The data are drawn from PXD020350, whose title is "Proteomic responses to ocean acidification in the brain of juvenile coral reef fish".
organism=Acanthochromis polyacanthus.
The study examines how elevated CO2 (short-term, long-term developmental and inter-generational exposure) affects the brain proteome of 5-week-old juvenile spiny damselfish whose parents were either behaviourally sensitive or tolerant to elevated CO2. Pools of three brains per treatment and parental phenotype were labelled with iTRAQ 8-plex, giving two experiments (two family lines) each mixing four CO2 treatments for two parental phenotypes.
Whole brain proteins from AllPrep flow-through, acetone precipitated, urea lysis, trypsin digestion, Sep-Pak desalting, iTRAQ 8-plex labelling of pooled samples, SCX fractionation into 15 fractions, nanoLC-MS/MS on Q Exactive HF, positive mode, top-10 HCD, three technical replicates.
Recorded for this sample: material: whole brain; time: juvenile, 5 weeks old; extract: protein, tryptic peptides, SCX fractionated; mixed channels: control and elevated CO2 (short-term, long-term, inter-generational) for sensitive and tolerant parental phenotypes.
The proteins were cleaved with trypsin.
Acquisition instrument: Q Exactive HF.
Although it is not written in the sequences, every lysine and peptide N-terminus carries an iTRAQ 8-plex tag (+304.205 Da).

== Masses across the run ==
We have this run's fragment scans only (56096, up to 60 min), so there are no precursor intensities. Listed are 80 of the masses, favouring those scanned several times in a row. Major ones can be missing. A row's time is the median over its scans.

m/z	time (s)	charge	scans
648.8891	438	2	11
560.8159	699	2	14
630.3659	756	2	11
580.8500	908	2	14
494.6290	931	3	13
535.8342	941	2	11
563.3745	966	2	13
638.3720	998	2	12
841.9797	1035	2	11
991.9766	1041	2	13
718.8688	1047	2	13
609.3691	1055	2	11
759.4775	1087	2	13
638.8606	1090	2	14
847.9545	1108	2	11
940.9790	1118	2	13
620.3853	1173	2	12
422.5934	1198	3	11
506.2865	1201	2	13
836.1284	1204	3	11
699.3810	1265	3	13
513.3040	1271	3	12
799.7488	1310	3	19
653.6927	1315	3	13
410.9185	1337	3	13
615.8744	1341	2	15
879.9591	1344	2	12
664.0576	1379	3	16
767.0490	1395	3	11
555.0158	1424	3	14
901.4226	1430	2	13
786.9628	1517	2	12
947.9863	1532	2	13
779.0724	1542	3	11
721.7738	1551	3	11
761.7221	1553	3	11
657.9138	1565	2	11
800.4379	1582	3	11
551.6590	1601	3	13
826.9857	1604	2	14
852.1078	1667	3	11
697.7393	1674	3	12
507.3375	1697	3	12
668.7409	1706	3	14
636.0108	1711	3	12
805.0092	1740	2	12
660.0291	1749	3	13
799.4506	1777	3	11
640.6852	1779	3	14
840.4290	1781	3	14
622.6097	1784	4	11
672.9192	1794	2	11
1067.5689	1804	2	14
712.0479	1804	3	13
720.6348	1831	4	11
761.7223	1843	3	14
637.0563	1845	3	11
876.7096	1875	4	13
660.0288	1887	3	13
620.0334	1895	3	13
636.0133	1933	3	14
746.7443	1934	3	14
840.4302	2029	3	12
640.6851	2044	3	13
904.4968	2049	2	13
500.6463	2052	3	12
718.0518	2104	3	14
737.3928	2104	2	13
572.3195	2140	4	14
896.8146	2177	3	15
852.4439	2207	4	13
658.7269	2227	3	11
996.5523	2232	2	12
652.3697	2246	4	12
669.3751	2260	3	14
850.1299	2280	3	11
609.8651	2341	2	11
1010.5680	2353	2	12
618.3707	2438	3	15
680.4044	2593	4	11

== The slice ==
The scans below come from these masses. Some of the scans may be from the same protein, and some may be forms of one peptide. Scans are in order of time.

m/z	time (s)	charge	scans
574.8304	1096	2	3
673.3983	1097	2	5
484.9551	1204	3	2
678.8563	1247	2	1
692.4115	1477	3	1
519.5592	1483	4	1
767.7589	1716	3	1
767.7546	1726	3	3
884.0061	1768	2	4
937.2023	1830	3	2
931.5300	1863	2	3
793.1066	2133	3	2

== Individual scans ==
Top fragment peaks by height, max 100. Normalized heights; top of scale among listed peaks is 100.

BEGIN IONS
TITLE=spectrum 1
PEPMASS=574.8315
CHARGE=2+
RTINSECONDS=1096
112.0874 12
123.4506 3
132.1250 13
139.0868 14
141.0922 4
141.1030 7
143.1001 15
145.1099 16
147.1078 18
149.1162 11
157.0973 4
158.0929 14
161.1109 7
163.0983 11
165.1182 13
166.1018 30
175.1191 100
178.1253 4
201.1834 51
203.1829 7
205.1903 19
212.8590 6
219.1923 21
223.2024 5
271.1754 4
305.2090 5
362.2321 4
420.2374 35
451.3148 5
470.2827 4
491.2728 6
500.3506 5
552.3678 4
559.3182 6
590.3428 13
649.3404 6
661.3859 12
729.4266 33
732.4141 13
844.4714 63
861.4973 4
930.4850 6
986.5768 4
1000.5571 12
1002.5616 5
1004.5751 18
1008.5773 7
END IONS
Top candidate: DAVAALER (firm, 99%)
From: Twinfilin-1 (A0A3Q1F0B6)
Peaks accounted for:
mz,ion
175.1191,y1
420.2374,b1
729.4266,y7
158.0929,y1-NH3
590.3428,b3
732.4141,b5
112.0874,imm(R-NH3)
661.3859,b4
559.3182,y5
491.2728,b2
305.2090,cleaved tag

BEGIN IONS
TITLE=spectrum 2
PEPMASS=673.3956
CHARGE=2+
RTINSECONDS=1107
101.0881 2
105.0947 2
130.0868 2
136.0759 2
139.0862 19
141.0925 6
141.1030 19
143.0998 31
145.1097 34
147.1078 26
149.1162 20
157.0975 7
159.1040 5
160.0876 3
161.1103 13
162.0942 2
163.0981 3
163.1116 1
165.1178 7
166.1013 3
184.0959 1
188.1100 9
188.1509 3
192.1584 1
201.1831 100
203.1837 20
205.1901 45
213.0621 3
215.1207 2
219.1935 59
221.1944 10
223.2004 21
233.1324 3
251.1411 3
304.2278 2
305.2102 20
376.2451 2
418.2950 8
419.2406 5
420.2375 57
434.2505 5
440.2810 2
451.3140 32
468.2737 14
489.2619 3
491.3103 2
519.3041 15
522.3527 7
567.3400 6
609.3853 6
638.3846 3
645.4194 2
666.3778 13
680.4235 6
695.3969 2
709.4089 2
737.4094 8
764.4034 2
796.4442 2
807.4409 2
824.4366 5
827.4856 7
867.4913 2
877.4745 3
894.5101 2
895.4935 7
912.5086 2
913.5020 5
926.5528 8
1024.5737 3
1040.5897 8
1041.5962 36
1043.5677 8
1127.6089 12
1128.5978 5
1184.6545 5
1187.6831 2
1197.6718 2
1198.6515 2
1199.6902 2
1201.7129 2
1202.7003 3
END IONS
Top candidate: DVFASAK (good, 90%)
From: Twinfilin-1 (A0A3Q1F0B6)
Peaks accounted for:
mz,ion
420.2375,b1
451.3140,y1
305.2102,cleaved tag
519.3041,b2
666.3778,b3
926.5528,y6
737.4094,b4
827.4856,y5
522.3527,y2
895.4935,b6
680.4235,y4
609.3853,y3
824.4366,b5
877.4745,b6-H2O
638.3846,a3
491.3103,a2
796.4442,a5

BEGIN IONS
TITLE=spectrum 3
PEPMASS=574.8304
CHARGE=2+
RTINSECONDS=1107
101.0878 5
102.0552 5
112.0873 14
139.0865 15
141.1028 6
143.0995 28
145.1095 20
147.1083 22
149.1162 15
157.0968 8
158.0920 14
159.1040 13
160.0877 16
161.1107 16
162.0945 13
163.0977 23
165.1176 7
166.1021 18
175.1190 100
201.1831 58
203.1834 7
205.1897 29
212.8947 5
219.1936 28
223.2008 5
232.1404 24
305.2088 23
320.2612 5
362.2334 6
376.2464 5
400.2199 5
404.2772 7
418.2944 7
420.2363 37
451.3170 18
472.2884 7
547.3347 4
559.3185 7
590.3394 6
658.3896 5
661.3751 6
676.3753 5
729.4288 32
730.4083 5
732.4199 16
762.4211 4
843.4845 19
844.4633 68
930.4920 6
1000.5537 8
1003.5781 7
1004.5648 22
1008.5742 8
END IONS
The same precursor as scan 1 and at about the same time. The peaks in common include scan 1's b1, b3, b4, b5, y1, y5 and y7.
Top candidate: DAVAALER (firm, 99%)
From: Twinfilin-1 (A0A3Q1F0B6)
Peaks accounted for:
mz,ion
175.1190,y1
420.2363,b1
729.4288,y7
732.4199,b5
158.0920,y1-NH3
112.0873,imm(R-NH3)
559.3185,y5
590.3394,b3
661.3751,b4
102.0552,imm(E)
658.3896,y6
400.2199,y3-NH3

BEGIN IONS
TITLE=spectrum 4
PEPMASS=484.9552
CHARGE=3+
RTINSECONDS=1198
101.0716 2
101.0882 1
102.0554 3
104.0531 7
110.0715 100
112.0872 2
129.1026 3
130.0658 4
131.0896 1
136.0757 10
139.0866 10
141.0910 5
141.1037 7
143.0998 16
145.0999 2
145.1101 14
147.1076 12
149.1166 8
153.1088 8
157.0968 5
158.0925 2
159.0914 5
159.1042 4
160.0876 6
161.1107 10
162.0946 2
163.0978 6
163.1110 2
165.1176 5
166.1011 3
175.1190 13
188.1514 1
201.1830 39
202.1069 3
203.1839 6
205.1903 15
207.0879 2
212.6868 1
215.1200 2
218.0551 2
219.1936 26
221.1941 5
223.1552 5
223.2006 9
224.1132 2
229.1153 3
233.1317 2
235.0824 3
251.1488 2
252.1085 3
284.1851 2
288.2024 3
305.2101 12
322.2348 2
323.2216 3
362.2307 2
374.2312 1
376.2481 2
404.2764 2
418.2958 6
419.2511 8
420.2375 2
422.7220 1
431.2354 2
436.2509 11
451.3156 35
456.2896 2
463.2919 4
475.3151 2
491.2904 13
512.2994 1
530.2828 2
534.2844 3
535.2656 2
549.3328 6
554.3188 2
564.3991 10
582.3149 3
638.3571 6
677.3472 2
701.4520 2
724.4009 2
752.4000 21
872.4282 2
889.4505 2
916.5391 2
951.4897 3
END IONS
Top candidate: EFGGGHIK (fair, 70%)
From: Twinfilin-1 (A0A3Q1F0B6), if the peptide is right
Peaks accounted for:
mz,ion
110.0715,imm(H)
451.3156,y1
752.4000,b5
305.2101,cleaved tag
564.3991,y2
638.3571,b3
102.0554,imm(E)
252.1085,int. GGH
701.4520,y3
677.3472,b4-H2O
889.4505,b6

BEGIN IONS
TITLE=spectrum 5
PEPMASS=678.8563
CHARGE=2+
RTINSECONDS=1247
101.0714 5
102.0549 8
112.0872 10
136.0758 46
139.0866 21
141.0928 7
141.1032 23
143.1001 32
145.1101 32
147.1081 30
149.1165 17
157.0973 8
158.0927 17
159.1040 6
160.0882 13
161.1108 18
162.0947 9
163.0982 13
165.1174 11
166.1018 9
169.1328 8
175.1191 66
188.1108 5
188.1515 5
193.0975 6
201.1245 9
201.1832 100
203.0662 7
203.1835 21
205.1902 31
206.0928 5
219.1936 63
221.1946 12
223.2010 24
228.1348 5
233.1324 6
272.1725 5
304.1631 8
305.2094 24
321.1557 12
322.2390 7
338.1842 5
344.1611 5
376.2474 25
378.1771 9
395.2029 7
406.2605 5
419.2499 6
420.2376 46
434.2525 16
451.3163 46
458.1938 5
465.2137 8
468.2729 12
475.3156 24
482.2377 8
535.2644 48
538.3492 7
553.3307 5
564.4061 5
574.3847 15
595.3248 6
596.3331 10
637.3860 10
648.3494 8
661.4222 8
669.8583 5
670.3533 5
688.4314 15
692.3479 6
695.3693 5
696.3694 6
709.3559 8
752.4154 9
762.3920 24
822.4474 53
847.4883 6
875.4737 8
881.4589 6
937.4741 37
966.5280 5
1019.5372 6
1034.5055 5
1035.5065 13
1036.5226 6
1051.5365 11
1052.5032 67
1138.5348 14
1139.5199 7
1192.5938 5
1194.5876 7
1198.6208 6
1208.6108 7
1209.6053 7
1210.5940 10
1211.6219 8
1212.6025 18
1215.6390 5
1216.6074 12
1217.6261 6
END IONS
Top candidate: DDLNLSGYR (firm, 99%)
From: Twinfilin-1 (A0A3Q1F0B6)
Peaks accounted for:
mz,ion
175.1191,y1
822.4474,y7
535.2644,b2
420.2376,b1
136.0758,imm(Y)
937.4741,y8
762.3920,b4
158.0927,y1-NH3
321.1557,y2-NH3
112.0872,imm(R-NH3)
378.1771,y3-NH3
875.4737,b5
709.3559,y6
482.2377,y4
648.3494,b3
465.2137,y4-NH3
395.2029,y3
1019.5372,b7
595.3248,y5
692.3479,y6-NH3
670.3533,precursor-NH3²⁺
338.1842,y2
669.8583,precursor-H2O²⁺

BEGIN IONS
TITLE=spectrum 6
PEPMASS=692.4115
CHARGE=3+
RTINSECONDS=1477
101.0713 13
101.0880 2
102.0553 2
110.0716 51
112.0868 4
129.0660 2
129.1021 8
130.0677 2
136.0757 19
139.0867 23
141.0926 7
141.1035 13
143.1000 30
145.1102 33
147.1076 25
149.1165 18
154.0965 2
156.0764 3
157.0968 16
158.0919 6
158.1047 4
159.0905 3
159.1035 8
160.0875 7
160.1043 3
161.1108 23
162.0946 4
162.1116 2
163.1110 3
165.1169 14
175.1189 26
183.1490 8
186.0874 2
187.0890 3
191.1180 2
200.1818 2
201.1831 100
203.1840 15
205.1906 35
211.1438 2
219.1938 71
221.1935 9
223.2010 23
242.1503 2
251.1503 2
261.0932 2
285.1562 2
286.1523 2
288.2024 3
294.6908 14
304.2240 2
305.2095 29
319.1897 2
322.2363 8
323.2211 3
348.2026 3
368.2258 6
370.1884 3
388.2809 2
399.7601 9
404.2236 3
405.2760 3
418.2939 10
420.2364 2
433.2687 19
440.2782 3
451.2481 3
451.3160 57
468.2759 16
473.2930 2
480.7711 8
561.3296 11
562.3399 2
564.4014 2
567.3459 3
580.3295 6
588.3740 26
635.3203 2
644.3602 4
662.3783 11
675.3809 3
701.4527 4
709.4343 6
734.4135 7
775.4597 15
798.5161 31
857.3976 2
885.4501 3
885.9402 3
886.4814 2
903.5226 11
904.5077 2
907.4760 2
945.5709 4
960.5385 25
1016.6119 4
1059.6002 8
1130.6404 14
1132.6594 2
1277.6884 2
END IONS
Top candidate: QQTLQGVAFPLHK (firm, 99%)
From: Twinfilin-1 (A0A3Q1F0B6)
Peaks accounted for:
mz,ion
451.3160,y1
110.0716,imm(H)
798.5161,y4
305.2095,cleaved tag
588.3740,y2
960.5385,b6
433.2687,b1
775.4597,b4
294.6908,y2²⁺
1130.6404,b8
101.0713,imm(Q)
903.5226,b5
561.3296,b2
662.3783,b3
399.7601,y4²⁺
1059.6002,b7
701.4527,y3
644.3602,b3-H2O
945.5709,y5
1016.6119,y6
348.2026,int. PLH
405.2760,a1
285.1562,int. QGV
886.4814,b5-NH3
473.2930,y5²⁺

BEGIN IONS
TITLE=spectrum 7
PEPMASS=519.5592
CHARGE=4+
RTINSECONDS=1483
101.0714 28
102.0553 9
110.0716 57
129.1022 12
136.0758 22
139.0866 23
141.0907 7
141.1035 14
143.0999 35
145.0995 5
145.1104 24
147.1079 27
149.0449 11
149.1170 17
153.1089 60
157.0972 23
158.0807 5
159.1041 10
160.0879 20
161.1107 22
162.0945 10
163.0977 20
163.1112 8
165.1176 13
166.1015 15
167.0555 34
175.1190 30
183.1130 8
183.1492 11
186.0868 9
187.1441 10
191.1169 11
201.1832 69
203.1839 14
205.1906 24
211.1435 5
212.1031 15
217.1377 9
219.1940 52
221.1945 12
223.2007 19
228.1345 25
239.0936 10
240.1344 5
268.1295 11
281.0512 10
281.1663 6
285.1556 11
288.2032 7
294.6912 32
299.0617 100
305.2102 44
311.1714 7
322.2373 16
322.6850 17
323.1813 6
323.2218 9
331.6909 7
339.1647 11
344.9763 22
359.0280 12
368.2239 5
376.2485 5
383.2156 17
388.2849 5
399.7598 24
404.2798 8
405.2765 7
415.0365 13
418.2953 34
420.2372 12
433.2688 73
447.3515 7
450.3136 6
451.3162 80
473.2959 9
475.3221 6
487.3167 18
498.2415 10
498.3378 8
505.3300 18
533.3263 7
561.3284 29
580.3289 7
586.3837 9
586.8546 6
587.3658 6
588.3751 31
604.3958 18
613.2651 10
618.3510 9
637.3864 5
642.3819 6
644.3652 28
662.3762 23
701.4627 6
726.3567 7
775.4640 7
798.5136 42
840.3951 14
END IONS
The same neutral mass as scan 6, in a different charge state and at about the same time. The peaks in common include scan 6's b4, y1, y2, y2²⁺, y3, y4, y4²⁺ and y5²⁺.
Top candidate: QQTLQGVAFPLHK (firm, 99%)
From: Twinfilin-1 (A0A3Q1F0B6)
Peaks accounted for:
mz,ion
451.3162,y1
433.2688,b1
110.0716,imm(H)
305.2102,cleaved tag
798.5136,y4
294.6912,y2²⁺
588.3751,y2
561.3284,b2
101.0714,imm(Q)
644.3652,b3-H2O
228.1345,int. GVA
399.7598,y4²⁺
662.3762,b3
285.1556,int. QGV
473.2959,y5²⁺
533.3263,a2
775.4640,b4
405.2765,a1
701.4627,y3
642.3819,y9-NH3²⁺
586.8546,y8²⁺

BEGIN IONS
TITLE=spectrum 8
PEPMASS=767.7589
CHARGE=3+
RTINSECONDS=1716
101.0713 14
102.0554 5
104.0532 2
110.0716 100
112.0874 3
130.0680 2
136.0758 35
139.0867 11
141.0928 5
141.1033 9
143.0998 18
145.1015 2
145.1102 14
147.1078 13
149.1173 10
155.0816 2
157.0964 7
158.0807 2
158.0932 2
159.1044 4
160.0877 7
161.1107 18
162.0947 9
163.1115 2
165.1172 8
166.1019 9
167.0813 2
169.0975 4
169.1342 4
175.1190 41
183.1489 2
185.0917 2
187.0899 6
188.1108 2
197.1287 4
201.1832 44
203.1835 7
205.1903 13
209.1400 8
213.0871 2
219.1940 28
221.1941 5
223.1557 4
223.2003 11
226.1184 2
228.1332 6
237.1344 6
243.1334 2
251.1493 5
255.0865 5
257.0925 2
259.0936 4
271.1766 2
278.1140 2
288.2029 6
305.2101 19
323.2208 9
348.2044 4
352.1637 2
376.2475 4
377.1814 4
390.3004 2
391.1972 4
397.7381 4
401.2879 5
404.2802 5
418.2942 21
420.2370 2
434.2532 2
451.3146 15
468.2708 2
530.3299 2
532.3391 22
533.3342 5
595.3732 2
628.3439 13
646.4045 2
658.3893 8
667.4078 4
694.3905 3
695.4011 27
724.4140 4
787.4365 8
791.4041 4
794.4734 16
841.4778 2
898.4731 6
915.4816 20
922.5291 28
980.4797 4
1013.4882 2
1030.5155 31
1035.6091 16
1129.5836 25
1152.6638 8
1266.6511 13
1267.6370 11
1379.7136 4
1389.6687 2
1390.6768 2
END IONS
Top candidate: INYVQLHVDQEQELIR (good, 90%)
From: Twinfilin-1 (A0A3Q1F0B6)
Peaks accounted for:
mz,ion
110.0716,imm(H)
175.1190,y1
136.0758,imm(Y)
1030.5155,y8
922.5291,b5
695.4011,b3
1129.5836,y9
532.3391,b2
418.2942,b1
915.4816,y7
305.2101,cleaved tag
1035.6091,b6
794.4734,b4
101.0713,imm(Q)
1266.6511,y10
209.1400,int. HV-CO
658.3893,y5
787.4365,y6
898.4731,y7-NH3
228.1332,int. VQ
237.1344,int. HV
288.2029,y2
251.1493,int. LH
401.2879,y3
102.0554,imm(E)
667.4078,a3
377.1814,int. NYV
391.1972,int. YVQ
1379.7136,y11
223.1557,int. LH-CO
112.0874,imm(R-NH3)
390.3004,a1
1013.4882,y8-NH3
352.1637,int. HVD
278.1140,int. NY
158.0932,y1-NH3
530.3299,y4
243.1334,int. EL
271.1766,y2-NH3

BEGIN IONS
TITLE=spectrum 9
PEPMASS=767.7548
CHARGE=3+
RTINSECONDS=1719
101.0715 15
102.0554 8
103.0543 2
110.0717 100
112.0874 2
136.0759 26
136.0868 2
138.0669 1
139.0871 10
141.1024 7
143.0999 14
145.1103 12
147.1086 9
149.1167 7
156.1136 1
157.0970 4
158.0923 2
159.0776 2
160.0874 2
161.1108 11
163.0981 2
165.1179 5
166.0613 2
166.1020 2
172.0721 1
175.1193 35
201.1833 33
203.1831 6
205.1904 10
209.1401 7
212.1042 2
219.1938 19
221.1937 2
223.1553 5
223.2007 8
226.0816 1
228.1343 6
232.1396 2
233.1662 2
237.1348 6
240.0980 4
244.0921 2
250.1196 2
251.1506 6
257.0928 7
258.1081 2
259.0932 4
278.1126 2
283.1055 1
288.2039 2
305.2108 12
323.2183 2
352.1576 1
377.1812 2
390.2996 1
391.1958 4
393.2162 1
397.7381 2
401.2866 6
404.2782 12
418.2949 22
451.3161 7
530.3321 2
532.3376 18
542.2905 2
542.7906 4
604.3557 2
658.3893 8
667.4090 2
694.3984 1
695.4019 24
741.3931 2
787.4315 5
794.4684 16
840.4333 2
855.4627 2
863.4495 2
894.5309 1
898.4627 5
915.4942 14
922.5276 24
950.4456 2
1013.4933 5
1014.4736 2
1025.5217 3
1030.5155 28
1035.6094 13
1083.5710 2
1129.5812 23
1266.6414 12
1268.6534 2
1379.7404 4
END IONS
Same precursor as scan 8 and at about the same time. Shared peaks include scan 8's y4, y5, y6, y7, y8, y9, y10 and y11.
Top candidate: INYVQLHVDQEQELIR (firm, 99%)
From: Twinfilin-1 (A0A3Q1F0B6)
Peaks accounted for:
mz,ion
110.0717,imm(H)
175.1193,y1
1030.5155,y8
136.0759,imm(Y)
695.4019,b3
922.5276,b5
1129.5812,y9
418.2949,b1
532.3376,b2
794.4684,b4
101.0715,imm(Q)
915.4942,y7
1035.6094,b6
1266.6414,y10
305.2108,cleaved tag
102.0554,imm(E)
658.3893,y5
209.1401,int. HV-CO
237.1348,int. HV
251.1506,int. LH
228.1343,int. VQ
401.2866,y3
223.1553,int. LH-CO
1013.4933,y8-NH3
898.4627,y7-NH3
787.4315,y6
240.0980,int. QE-H2O
1379.7404,y11
391.1958,int. YVQ
288.2039,y2
530.3321,y4
667.4090,a3
158.0923,y1-NH3
250.1196,int. NY-CO
112.0874,imm(R-NH3)
278.1126,int. NY
244.0921,int. DQ
258.1081,int. QE
377.1812,int. NYV
894.5309,a5
390.2996,a1

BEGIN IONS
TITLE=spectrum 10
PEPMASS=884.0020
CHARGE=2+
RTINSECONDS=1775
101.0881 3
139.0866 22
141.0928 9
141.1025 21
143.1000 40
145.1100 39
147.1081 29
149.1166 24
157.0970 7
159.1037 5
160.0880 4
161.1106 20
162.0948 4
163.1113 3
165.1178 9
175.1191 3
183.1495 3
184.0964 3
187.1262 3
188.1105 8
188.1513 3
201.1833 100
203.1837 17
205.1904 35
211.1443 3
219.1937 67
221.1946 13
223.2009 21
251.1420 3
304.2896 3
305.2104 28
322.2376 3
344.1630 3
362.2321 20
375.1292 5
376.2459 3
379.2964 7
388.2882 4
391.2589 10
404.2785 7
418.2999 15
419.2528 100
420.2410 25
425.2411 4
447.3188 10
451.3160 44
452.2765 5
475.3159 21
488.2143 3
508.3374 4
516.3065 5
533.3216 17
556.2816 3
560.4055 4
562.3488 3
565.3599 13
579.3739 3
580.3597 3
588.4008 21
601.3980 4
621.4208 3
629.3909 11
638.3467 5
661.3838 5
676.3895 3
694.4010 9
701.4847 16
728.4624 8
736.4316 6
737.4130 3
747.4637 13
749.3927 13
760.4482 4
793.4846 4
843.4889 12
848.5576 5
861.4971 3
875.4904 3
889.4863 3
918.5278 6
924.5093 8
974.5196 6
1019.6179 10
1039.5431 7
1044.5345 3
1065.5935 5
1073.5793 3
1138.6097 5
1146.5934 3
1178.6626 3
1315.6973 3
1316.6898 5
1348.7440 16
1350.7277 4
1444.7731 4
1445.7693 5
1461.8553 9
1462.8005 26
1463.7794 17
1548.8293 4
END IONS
Top candidate: NPLVDMVENK (firm, 99%)
From: Twinfilin-1 (A0A3Q1F0B6)
Peaks accounted for:
mz,ion
419.2528,b1
451.3160,y1
305.2104,cleaved tag
1348.7440,y9
565.3599,y2
843.4889,b5
629.3909,b3
391.2589,a1
694.4010,y3
924.5093,y5
728.4624,b4
1039.5431,y6
974.5196,b6
516.3065,b2
1138.6097,y7
1316.6898,b9
601.3980,a3
425.2411,int. PLVD
793.4846,y4
556.2816,int. PLVDM
1073.5793,b7
875.4904,precursor-NH3²⁺
676.3895,y3-H2O
Apparently also in the isolation window: LDQVEQELGK (2+), giving y2 508.3374, b2 533.3216, y3 621.4208, b3 661.3838, b4 760.4482, b5 889.4863, b7 1146.5934

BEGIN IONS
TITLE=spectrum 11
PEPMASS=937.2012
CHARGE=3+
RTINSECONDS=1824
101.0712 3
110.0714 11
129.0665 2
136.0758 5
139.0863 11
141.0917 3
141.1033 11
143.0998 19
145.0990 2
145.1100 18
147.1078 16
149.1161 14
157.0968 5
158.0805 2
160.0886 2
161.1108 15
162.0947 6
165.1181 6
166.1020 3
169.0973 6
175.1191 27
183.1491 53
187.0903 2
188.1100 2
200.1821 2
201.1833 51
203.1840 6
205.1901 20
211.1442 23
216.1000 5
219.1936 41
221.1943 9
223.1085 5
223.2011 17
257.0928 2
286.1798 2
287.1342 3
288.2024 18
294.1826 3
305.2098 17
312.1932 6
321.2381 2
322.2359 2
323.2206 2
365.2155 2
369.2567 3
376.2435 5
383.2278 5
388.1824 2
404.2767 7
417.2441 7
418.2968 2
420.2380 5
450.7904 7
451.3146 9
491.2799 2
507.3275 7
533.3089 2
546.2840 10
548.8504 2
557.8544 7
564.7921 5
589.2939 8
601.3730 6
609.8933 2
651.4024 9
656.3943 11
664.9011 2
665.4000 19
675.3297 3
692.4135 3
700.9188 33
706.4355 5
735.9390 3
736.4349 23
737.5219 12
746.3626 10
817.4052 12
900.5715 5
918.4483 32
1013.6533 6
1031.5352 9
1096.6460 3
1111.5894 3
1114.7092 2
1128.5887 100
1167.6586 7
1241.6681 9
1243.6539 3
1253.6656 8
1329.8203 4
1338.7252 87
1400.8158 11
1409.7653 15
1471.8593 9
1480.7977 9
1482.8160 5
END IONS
Top candidate: KYLTSQAAPLPLTAAEEELR (firm, 99%)
From: Twinfilin-1 (A0A3Q1F0B6)
Peaks accounted for:
mz,ion
1128.5887,y10
1338.7252,y12
183.1491,int. PL-CO
700.9188,b7²⁺
918.4483,y8
175.1191,y1
211.1442,int. PL
736.4349,b8²⁺
665.4000,b6²⁺
288.2024,y2
305.2098,cleaved tag
1409.7653,y13
737.5219,b1
817.4052,y7
656.3943,b6-H2O²⁺
141.1033,int. AP-CO
1400.8158,b7
746.3626,y6
546.2840,y4
1471.8593,b8
1241.6681,y11
1480.7977,y14
1031.5352,y9
557.8544,b4²⁺
507.3275,b3²⁺
450.7904,b2²⁺
417.2441,y3
169.0973,int. AP
312.1932,int. PLT
601.3730,b5²⁺
1013.6533,b3
136.0758,imm(Y)
383.2278,int. PLTA
900.5715,b2
564.7921,y10²⁺
287.1342,int. SQA
369.2567,b1²⁺
675.3297,y5
101.0712,imm(Q)
294.1826,int. PLT-H2O
692.4135,b7-NH3²⁺
1114.7092,b4
548.8504,b4-H2O²⁺
388.1824,int. TSQA

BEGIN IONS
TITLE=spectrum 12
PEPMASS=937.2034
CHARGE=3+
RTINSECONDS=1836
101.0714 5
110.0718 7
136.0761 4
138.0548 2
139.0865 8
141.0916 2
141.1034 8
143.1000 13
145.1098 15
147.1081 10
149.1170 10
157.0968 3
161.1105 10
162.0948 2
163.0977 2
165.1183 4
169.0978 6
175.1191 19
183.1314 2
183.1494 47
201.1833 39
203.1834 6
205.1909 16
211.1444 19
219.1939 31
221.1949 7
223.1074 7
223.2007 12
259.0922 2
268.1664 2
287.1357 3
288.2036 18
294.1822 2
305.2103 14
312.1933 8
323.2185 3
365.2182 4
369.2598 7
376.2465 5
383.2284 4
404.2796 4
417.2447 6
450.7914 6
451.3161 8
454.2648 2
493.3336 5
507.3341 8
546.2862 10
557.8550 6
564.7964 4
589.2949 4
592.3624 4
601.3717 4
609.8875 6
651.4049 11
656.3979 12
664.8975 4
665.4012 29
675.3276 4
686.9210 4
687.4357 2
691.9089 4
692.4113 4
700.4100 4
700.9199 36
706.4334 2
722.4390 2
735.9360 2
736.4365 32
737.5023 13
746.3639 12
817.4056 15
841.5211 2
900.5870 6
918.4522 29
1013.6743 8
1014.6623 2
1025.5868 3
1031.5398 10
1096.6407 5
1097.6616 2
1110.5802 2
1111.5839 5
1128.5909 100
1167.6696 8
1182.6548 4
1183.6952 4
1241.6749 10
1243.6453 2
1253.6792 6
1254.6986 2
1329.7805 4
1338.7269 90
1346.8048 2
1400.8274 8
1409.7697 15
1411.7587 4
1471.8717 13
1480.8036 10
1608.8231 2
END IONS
The same precursor as scan 11 and at about the same time. The peaks in common include scan 11's y8, y9, y10, y10²⁺, y11, y12, y13 and y14.
Top candidate: KYLTSQAAPLPLTAAEEELR (firm, 99%)
From: Twinfilin-1 (A0A3Q1F0B6)
Peaks accounted for:
mz,ion
1128.5909,y10
1338.7269,y12
183.1494,int. PL-CO
700.9199,b7²⁺
736.4365,b8²⁺
918.4522,y8
665.4012,b6²⁺
211.1444,int. PL
175.1191,y1
288.2036,y2
817.4056,y7
1409.7697,y13
305.2103,cleaved tag
1471.8717,b8
737.5023,b1
656.3979,b6-H2O²⁺
746.3639,y6
546.2862,y4
1241.6749,y11
1031.5398,y9
1480.8036,y14
141.1034,int. AP-CO
312.1933,int. PLT
507.3341,b3²⁺
1400.8274,b7
1013.6743,b3
369.2598,b1²⁺
450.7914,b2²⁺
169.0978,int. AP
900.5870,b2
417.2447,y3
557.8550,b4²⁺
101.0714,imm(Q)
1329.7805,b6
383.2284,int. PLTA
692.4113,b7-NH3²⁺
592.3624,b5-H2O²⁺
564.7964,y10²⁺
675.3276,y5
601.3717,b5²⁺
136.0761,imm(Y)
691.9089,b7-H2O²⁺
287.1357,int. SQA
294.1822,int. PLT-H2O
259.0922,int. EE
1110.5802,y10-H2O
454.2648,int. PLTAA
1097.6616,b4-NH3
841.5211,b10²⁺

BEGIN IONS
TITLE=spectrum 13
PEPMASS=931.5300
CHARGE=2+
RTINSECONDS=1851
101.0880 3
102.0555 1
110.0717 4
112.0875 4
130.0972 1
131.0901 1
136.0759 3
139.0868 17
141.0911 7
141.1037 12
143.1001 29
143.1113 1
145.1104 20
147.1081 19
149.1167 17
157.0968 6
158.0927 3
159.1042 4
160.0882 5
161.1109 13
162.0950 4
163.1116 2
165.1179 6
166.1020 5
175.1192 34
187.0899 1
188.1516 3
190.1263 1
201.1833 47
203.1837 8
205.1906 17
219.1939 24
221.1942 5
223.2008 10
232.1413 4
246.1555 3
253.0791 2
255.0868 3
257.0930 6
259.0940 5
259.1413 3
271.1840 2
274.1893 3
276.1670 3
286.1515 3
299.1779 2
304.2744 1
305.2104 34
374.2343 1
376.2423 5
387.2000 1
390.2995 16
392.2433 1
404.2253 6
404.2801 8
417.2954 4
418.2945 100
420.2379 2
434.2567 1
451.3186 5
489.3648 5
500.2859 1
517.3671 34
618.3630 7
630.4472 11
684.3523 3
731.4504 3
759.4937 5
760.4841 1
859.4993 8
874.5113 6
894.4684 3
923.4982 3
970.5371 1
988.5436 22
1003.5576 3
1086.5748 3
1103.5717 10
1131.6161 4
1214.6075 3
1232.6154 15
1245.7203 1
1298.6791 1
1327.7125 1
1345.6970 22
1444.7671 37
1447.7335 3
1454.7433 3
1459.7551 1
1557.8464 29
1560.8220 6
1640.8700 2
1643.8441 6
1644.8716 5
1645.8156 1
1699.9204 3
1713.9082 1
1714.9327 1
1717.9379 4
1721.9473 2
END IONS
Top candidate: IVIEDEQLTLGATR (firm, 99%)
From: Twinfilin-1 (A0A3Q1F0B6)
Peaks accounted for:
mz,ion
418.2945,b1
1444.7671,y13
517.3671,b2
175.1192,y1
305.2104,cleaved tag
1345.6970,y12
988.5436,y9
390.2995,a1
1232.6154,y11
630.4472,b3
1103.5717,y10
859.4993,y8
618.3630,y6
874.5113,b5
404.2253,y4
759.4937,b4
489.3648,a2
112.0875,imm(R-NH3)
1131.6161,b7
276.1670,y2
158.0927,y1-NH3
1003.5576,b6
259.1413,y2-NH3
1214.6075,y11-H2O
731.4504,y7
970.5371,y9-H2O
500.2859,y5-NH3
102.0555,imm(E)
387.2000,y4-NH3

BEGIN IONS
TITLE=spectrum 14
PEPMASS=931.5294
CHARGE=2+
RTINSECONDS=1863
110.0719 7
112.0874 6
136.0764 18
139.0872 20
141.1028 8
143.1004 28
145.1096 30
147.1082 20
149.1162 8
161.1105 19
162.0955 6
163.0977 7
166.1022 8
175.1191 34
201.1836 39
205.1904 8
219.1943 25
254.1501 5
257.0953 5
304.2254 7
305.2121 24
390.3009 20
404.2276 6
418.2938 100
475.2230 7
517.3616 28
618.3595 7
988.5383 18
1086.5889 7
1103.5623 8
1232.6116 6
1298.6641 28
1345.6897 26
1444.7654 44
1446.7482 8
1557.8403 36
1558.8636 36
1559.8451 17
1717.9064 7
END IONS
Same precursor as scan 13 and at about the same time. The peaks in common include scan 13's y1, y4, y6, y9, y10, y11, y12 and y13.
Top candidate: IVIEDEQLTLGATR (firm, 99%)
From: Twinfilin-1 (A0A3Q1F0B6)
Peaks accounted for:
mz,ion
418.2938,b1
1444.7654,y13
175.1191,y1
517.3616,b2
1345.6897,y12
305.2121,cleaved tag
390.3009,a1
988.5383,y9
1103.5623,y10
618.3595,y6
404.2276,y4
1232.6116,y11
112.0874,imm(R-NH3)

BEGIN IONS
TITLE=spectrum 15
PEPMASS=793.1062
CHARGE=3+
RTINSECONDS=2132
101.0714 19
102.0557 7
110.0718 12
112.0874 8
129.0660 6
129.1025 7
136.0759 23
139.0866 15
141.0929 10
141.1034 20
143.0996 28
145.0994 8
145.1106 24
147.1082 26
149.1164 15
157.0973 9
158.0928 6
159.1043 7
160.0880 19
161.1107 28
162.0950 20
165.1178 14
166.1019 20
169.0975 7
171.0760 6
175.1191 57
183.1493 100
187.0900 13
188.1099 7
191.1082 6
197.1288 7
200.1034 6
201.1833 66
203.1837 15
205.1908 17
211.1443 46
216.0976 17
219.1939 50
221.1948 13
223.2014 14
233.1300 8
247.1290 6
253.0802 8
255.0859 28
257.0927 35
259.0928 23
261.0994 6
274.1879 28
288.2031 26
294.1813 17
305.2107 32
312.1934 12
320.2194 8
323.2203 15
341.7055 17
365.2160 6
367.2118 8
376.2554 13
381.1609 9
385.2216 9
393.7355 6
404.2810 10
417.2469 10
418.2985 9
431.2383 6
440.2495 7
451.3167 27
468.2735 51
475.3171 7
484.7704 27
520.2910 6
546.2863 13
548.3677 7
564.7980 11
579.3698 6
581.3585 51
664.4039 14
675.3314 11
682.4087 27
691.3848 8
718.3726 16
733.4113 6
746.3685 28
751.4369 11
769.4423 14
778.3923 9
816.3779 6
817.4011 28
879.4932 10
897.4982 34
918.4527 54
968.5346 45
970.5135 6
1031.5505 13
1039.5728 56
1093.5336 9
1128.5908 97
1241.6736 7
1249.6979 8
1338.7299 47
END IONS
Against scan 11, the neutral mass is about 432.28 Da lighter. The peaks in common include that scan's y5, y6, y7, y8, y10, y10²⁺, y11 and y12. Moved by the same mass: that scan's b3 to 581.3585 (b2 here), b4 to 682.4087 (b3 here), b7 to 968.5346 (b6 here), b8 to 1039.5728 (b7 here).
Top candidate: YLTSQAAPLPLTAAEEELR (good, 90%)
From: Twinfilin-1 (A0A3Q1F0B6)
Peaks accounted for:
mz,ion
1128.5908,y10
175.1191,y1
1039.5728,b7
918.4527,y8
468.2735,b1
581.3585,b2
1338.7299,y12
968.5346,b6
897.4982,b5
305.2107,cleaved tag
817.4011,y7
746.3685,y6
682.4087,b3
288.2031,y2
136.0759,imm(Y)
101.0714,imm(Q)
294.1813,int. PLT-H2O
664.4039,b3-H2O
769.4423,b4
546.2863,y4
312.1934,int. PLT
675.3314,y5
564.7980,y10²⁺
879.4932,b5-H2O
417.2469,y3
112.0874,imm(R-NH3)
102.0557,imm(E)
1241.6736,y11
158.0928,y1-NH3

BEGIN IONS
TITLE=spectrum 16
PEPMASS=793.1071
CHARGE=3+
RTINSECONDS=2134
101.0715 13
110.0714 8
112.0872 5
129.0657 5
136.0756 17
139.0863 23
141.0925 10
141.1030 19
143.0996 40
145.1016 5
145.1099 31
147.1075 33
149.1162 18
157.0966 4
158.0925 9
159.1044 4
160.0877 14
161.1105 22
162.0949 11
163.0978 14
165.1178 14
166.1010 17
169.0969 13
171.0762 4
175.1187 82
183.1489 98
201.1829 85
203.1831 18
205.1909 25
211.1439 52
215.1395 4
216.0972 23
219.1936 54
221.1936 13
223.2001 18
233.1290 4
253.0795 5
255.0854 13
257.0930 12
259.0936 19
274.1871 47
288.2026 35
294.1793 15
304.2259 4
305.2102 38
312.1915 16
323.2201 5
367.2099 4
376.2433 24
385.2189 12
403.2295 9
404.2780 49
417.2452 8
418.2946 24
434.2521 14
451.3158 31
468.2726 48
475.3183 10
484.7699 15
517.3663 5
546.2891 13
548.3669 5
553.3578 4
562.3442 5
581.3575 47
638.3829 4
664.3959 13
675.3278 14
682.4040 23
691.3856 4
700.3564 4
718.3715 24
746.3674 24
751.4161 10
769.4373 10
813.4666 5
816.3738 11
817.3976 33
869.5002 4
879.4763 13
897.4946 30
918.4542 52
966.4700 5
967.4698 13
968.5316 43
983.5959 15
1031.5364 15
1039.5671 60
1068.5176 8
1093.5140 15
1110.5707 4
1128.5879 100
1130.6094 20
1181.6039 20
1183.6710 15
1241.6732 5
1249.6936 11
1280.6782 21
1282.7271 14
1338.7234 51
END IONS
Same precursor as scan 15 and at about the same time. Recurring here: scan 15's y4, y5, y6, y7, y8, y10, y11 and y12.
Top candidate: YLTSQAAPLPLTAAEEELR (good, 90%)
From: Twinfilin-1 (A0A3Q1F0B6)
Peaks accounted for:
mz,ion
1128.5879,y10
175.1187,y1
1039.5671,b7
918.4542,y8
1338.7234,y12
468.2726,b1
581.3575,b2
968.5316,b6
305.2102,cleaved tag
288.2026,y2
817.3976,y7
897.4946,b5
746.3674,y6
682.4040,b3
136.0756,imm(Y)
312.1915,int. PLT
294.1793,int. PLT-H2O
1031.5364,y9
675.3278,y5
664.3959,b3-H2O
101.0715,imm(Q)
546.2891,y4
879.4763,b5-H2O
1249.6936,b9
769.4373,b4
158.0925,y1-NH3
417.2452,y3
112.0872,imm(R-NH3)
1241.6732,y11
553.3578,a2
1110.5707,y10-H2O
869.5002,a5

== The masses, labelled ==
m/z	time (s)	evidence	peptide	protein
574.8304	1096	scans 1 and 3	DAVAALER	Twinfilin-1 (A0A3Q1F0B6)
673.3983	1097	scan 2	DVFASAK	Twinfilin-1 (A0A3Q1F0B6)
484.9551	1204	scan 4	EFGGGHIK (uncertain)	Twinfilin-1 (A0A3Q1F0B6), if the peptide is right
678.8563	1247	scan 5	DDLNLSGYR	Twinfilin-1 (A0A3Q1F0B6)
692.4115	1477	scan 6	QQTLQGVAFPLHK	Twinfilin-1 (A0A3Q1F0B6)
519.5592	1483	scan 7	QQTLQGVAFPLHK	Twinfilin-1 (A0A3Q1F0B6)
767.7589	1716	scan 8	INYVQLHVDQEQELIR	Twinfilin-1 (A0A3Q1F0B6)
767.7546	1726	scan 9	INYVQLHVDQEQELIR	Twinfilin-1 (A0A3Q1F0B6)
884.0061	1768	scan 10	NPLVDMVENK	Twinfilin-1 (A0A3Q1F0B6)
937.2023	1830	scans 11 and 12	KYLTSQAAPLPLTAAEEELR	Twinfilin-1 (A0A3Q1F0B6)
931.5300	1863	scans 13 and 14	IVIEDEQLTLGATR	Twinfilin-1 (A0A3Q1F0B6)
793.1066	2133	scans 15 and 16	YLTSQAAPLPLTAAEEELR	Twinfilin-1 (A0A3Q1F0B6)

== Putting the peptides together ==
- Scans 1, 2, 3, 5, 6, 7, 8, 9, 10, 11, 12, 13, 14, 15 and 16: 9 peptides of Twinfilin-1 (A0A3Q1F0B6). These scans cover residues 15-21, 31-44, 128-156, 173-193, 199-214 and 278-287 of its 350 residues. Scan 4 may belong here too.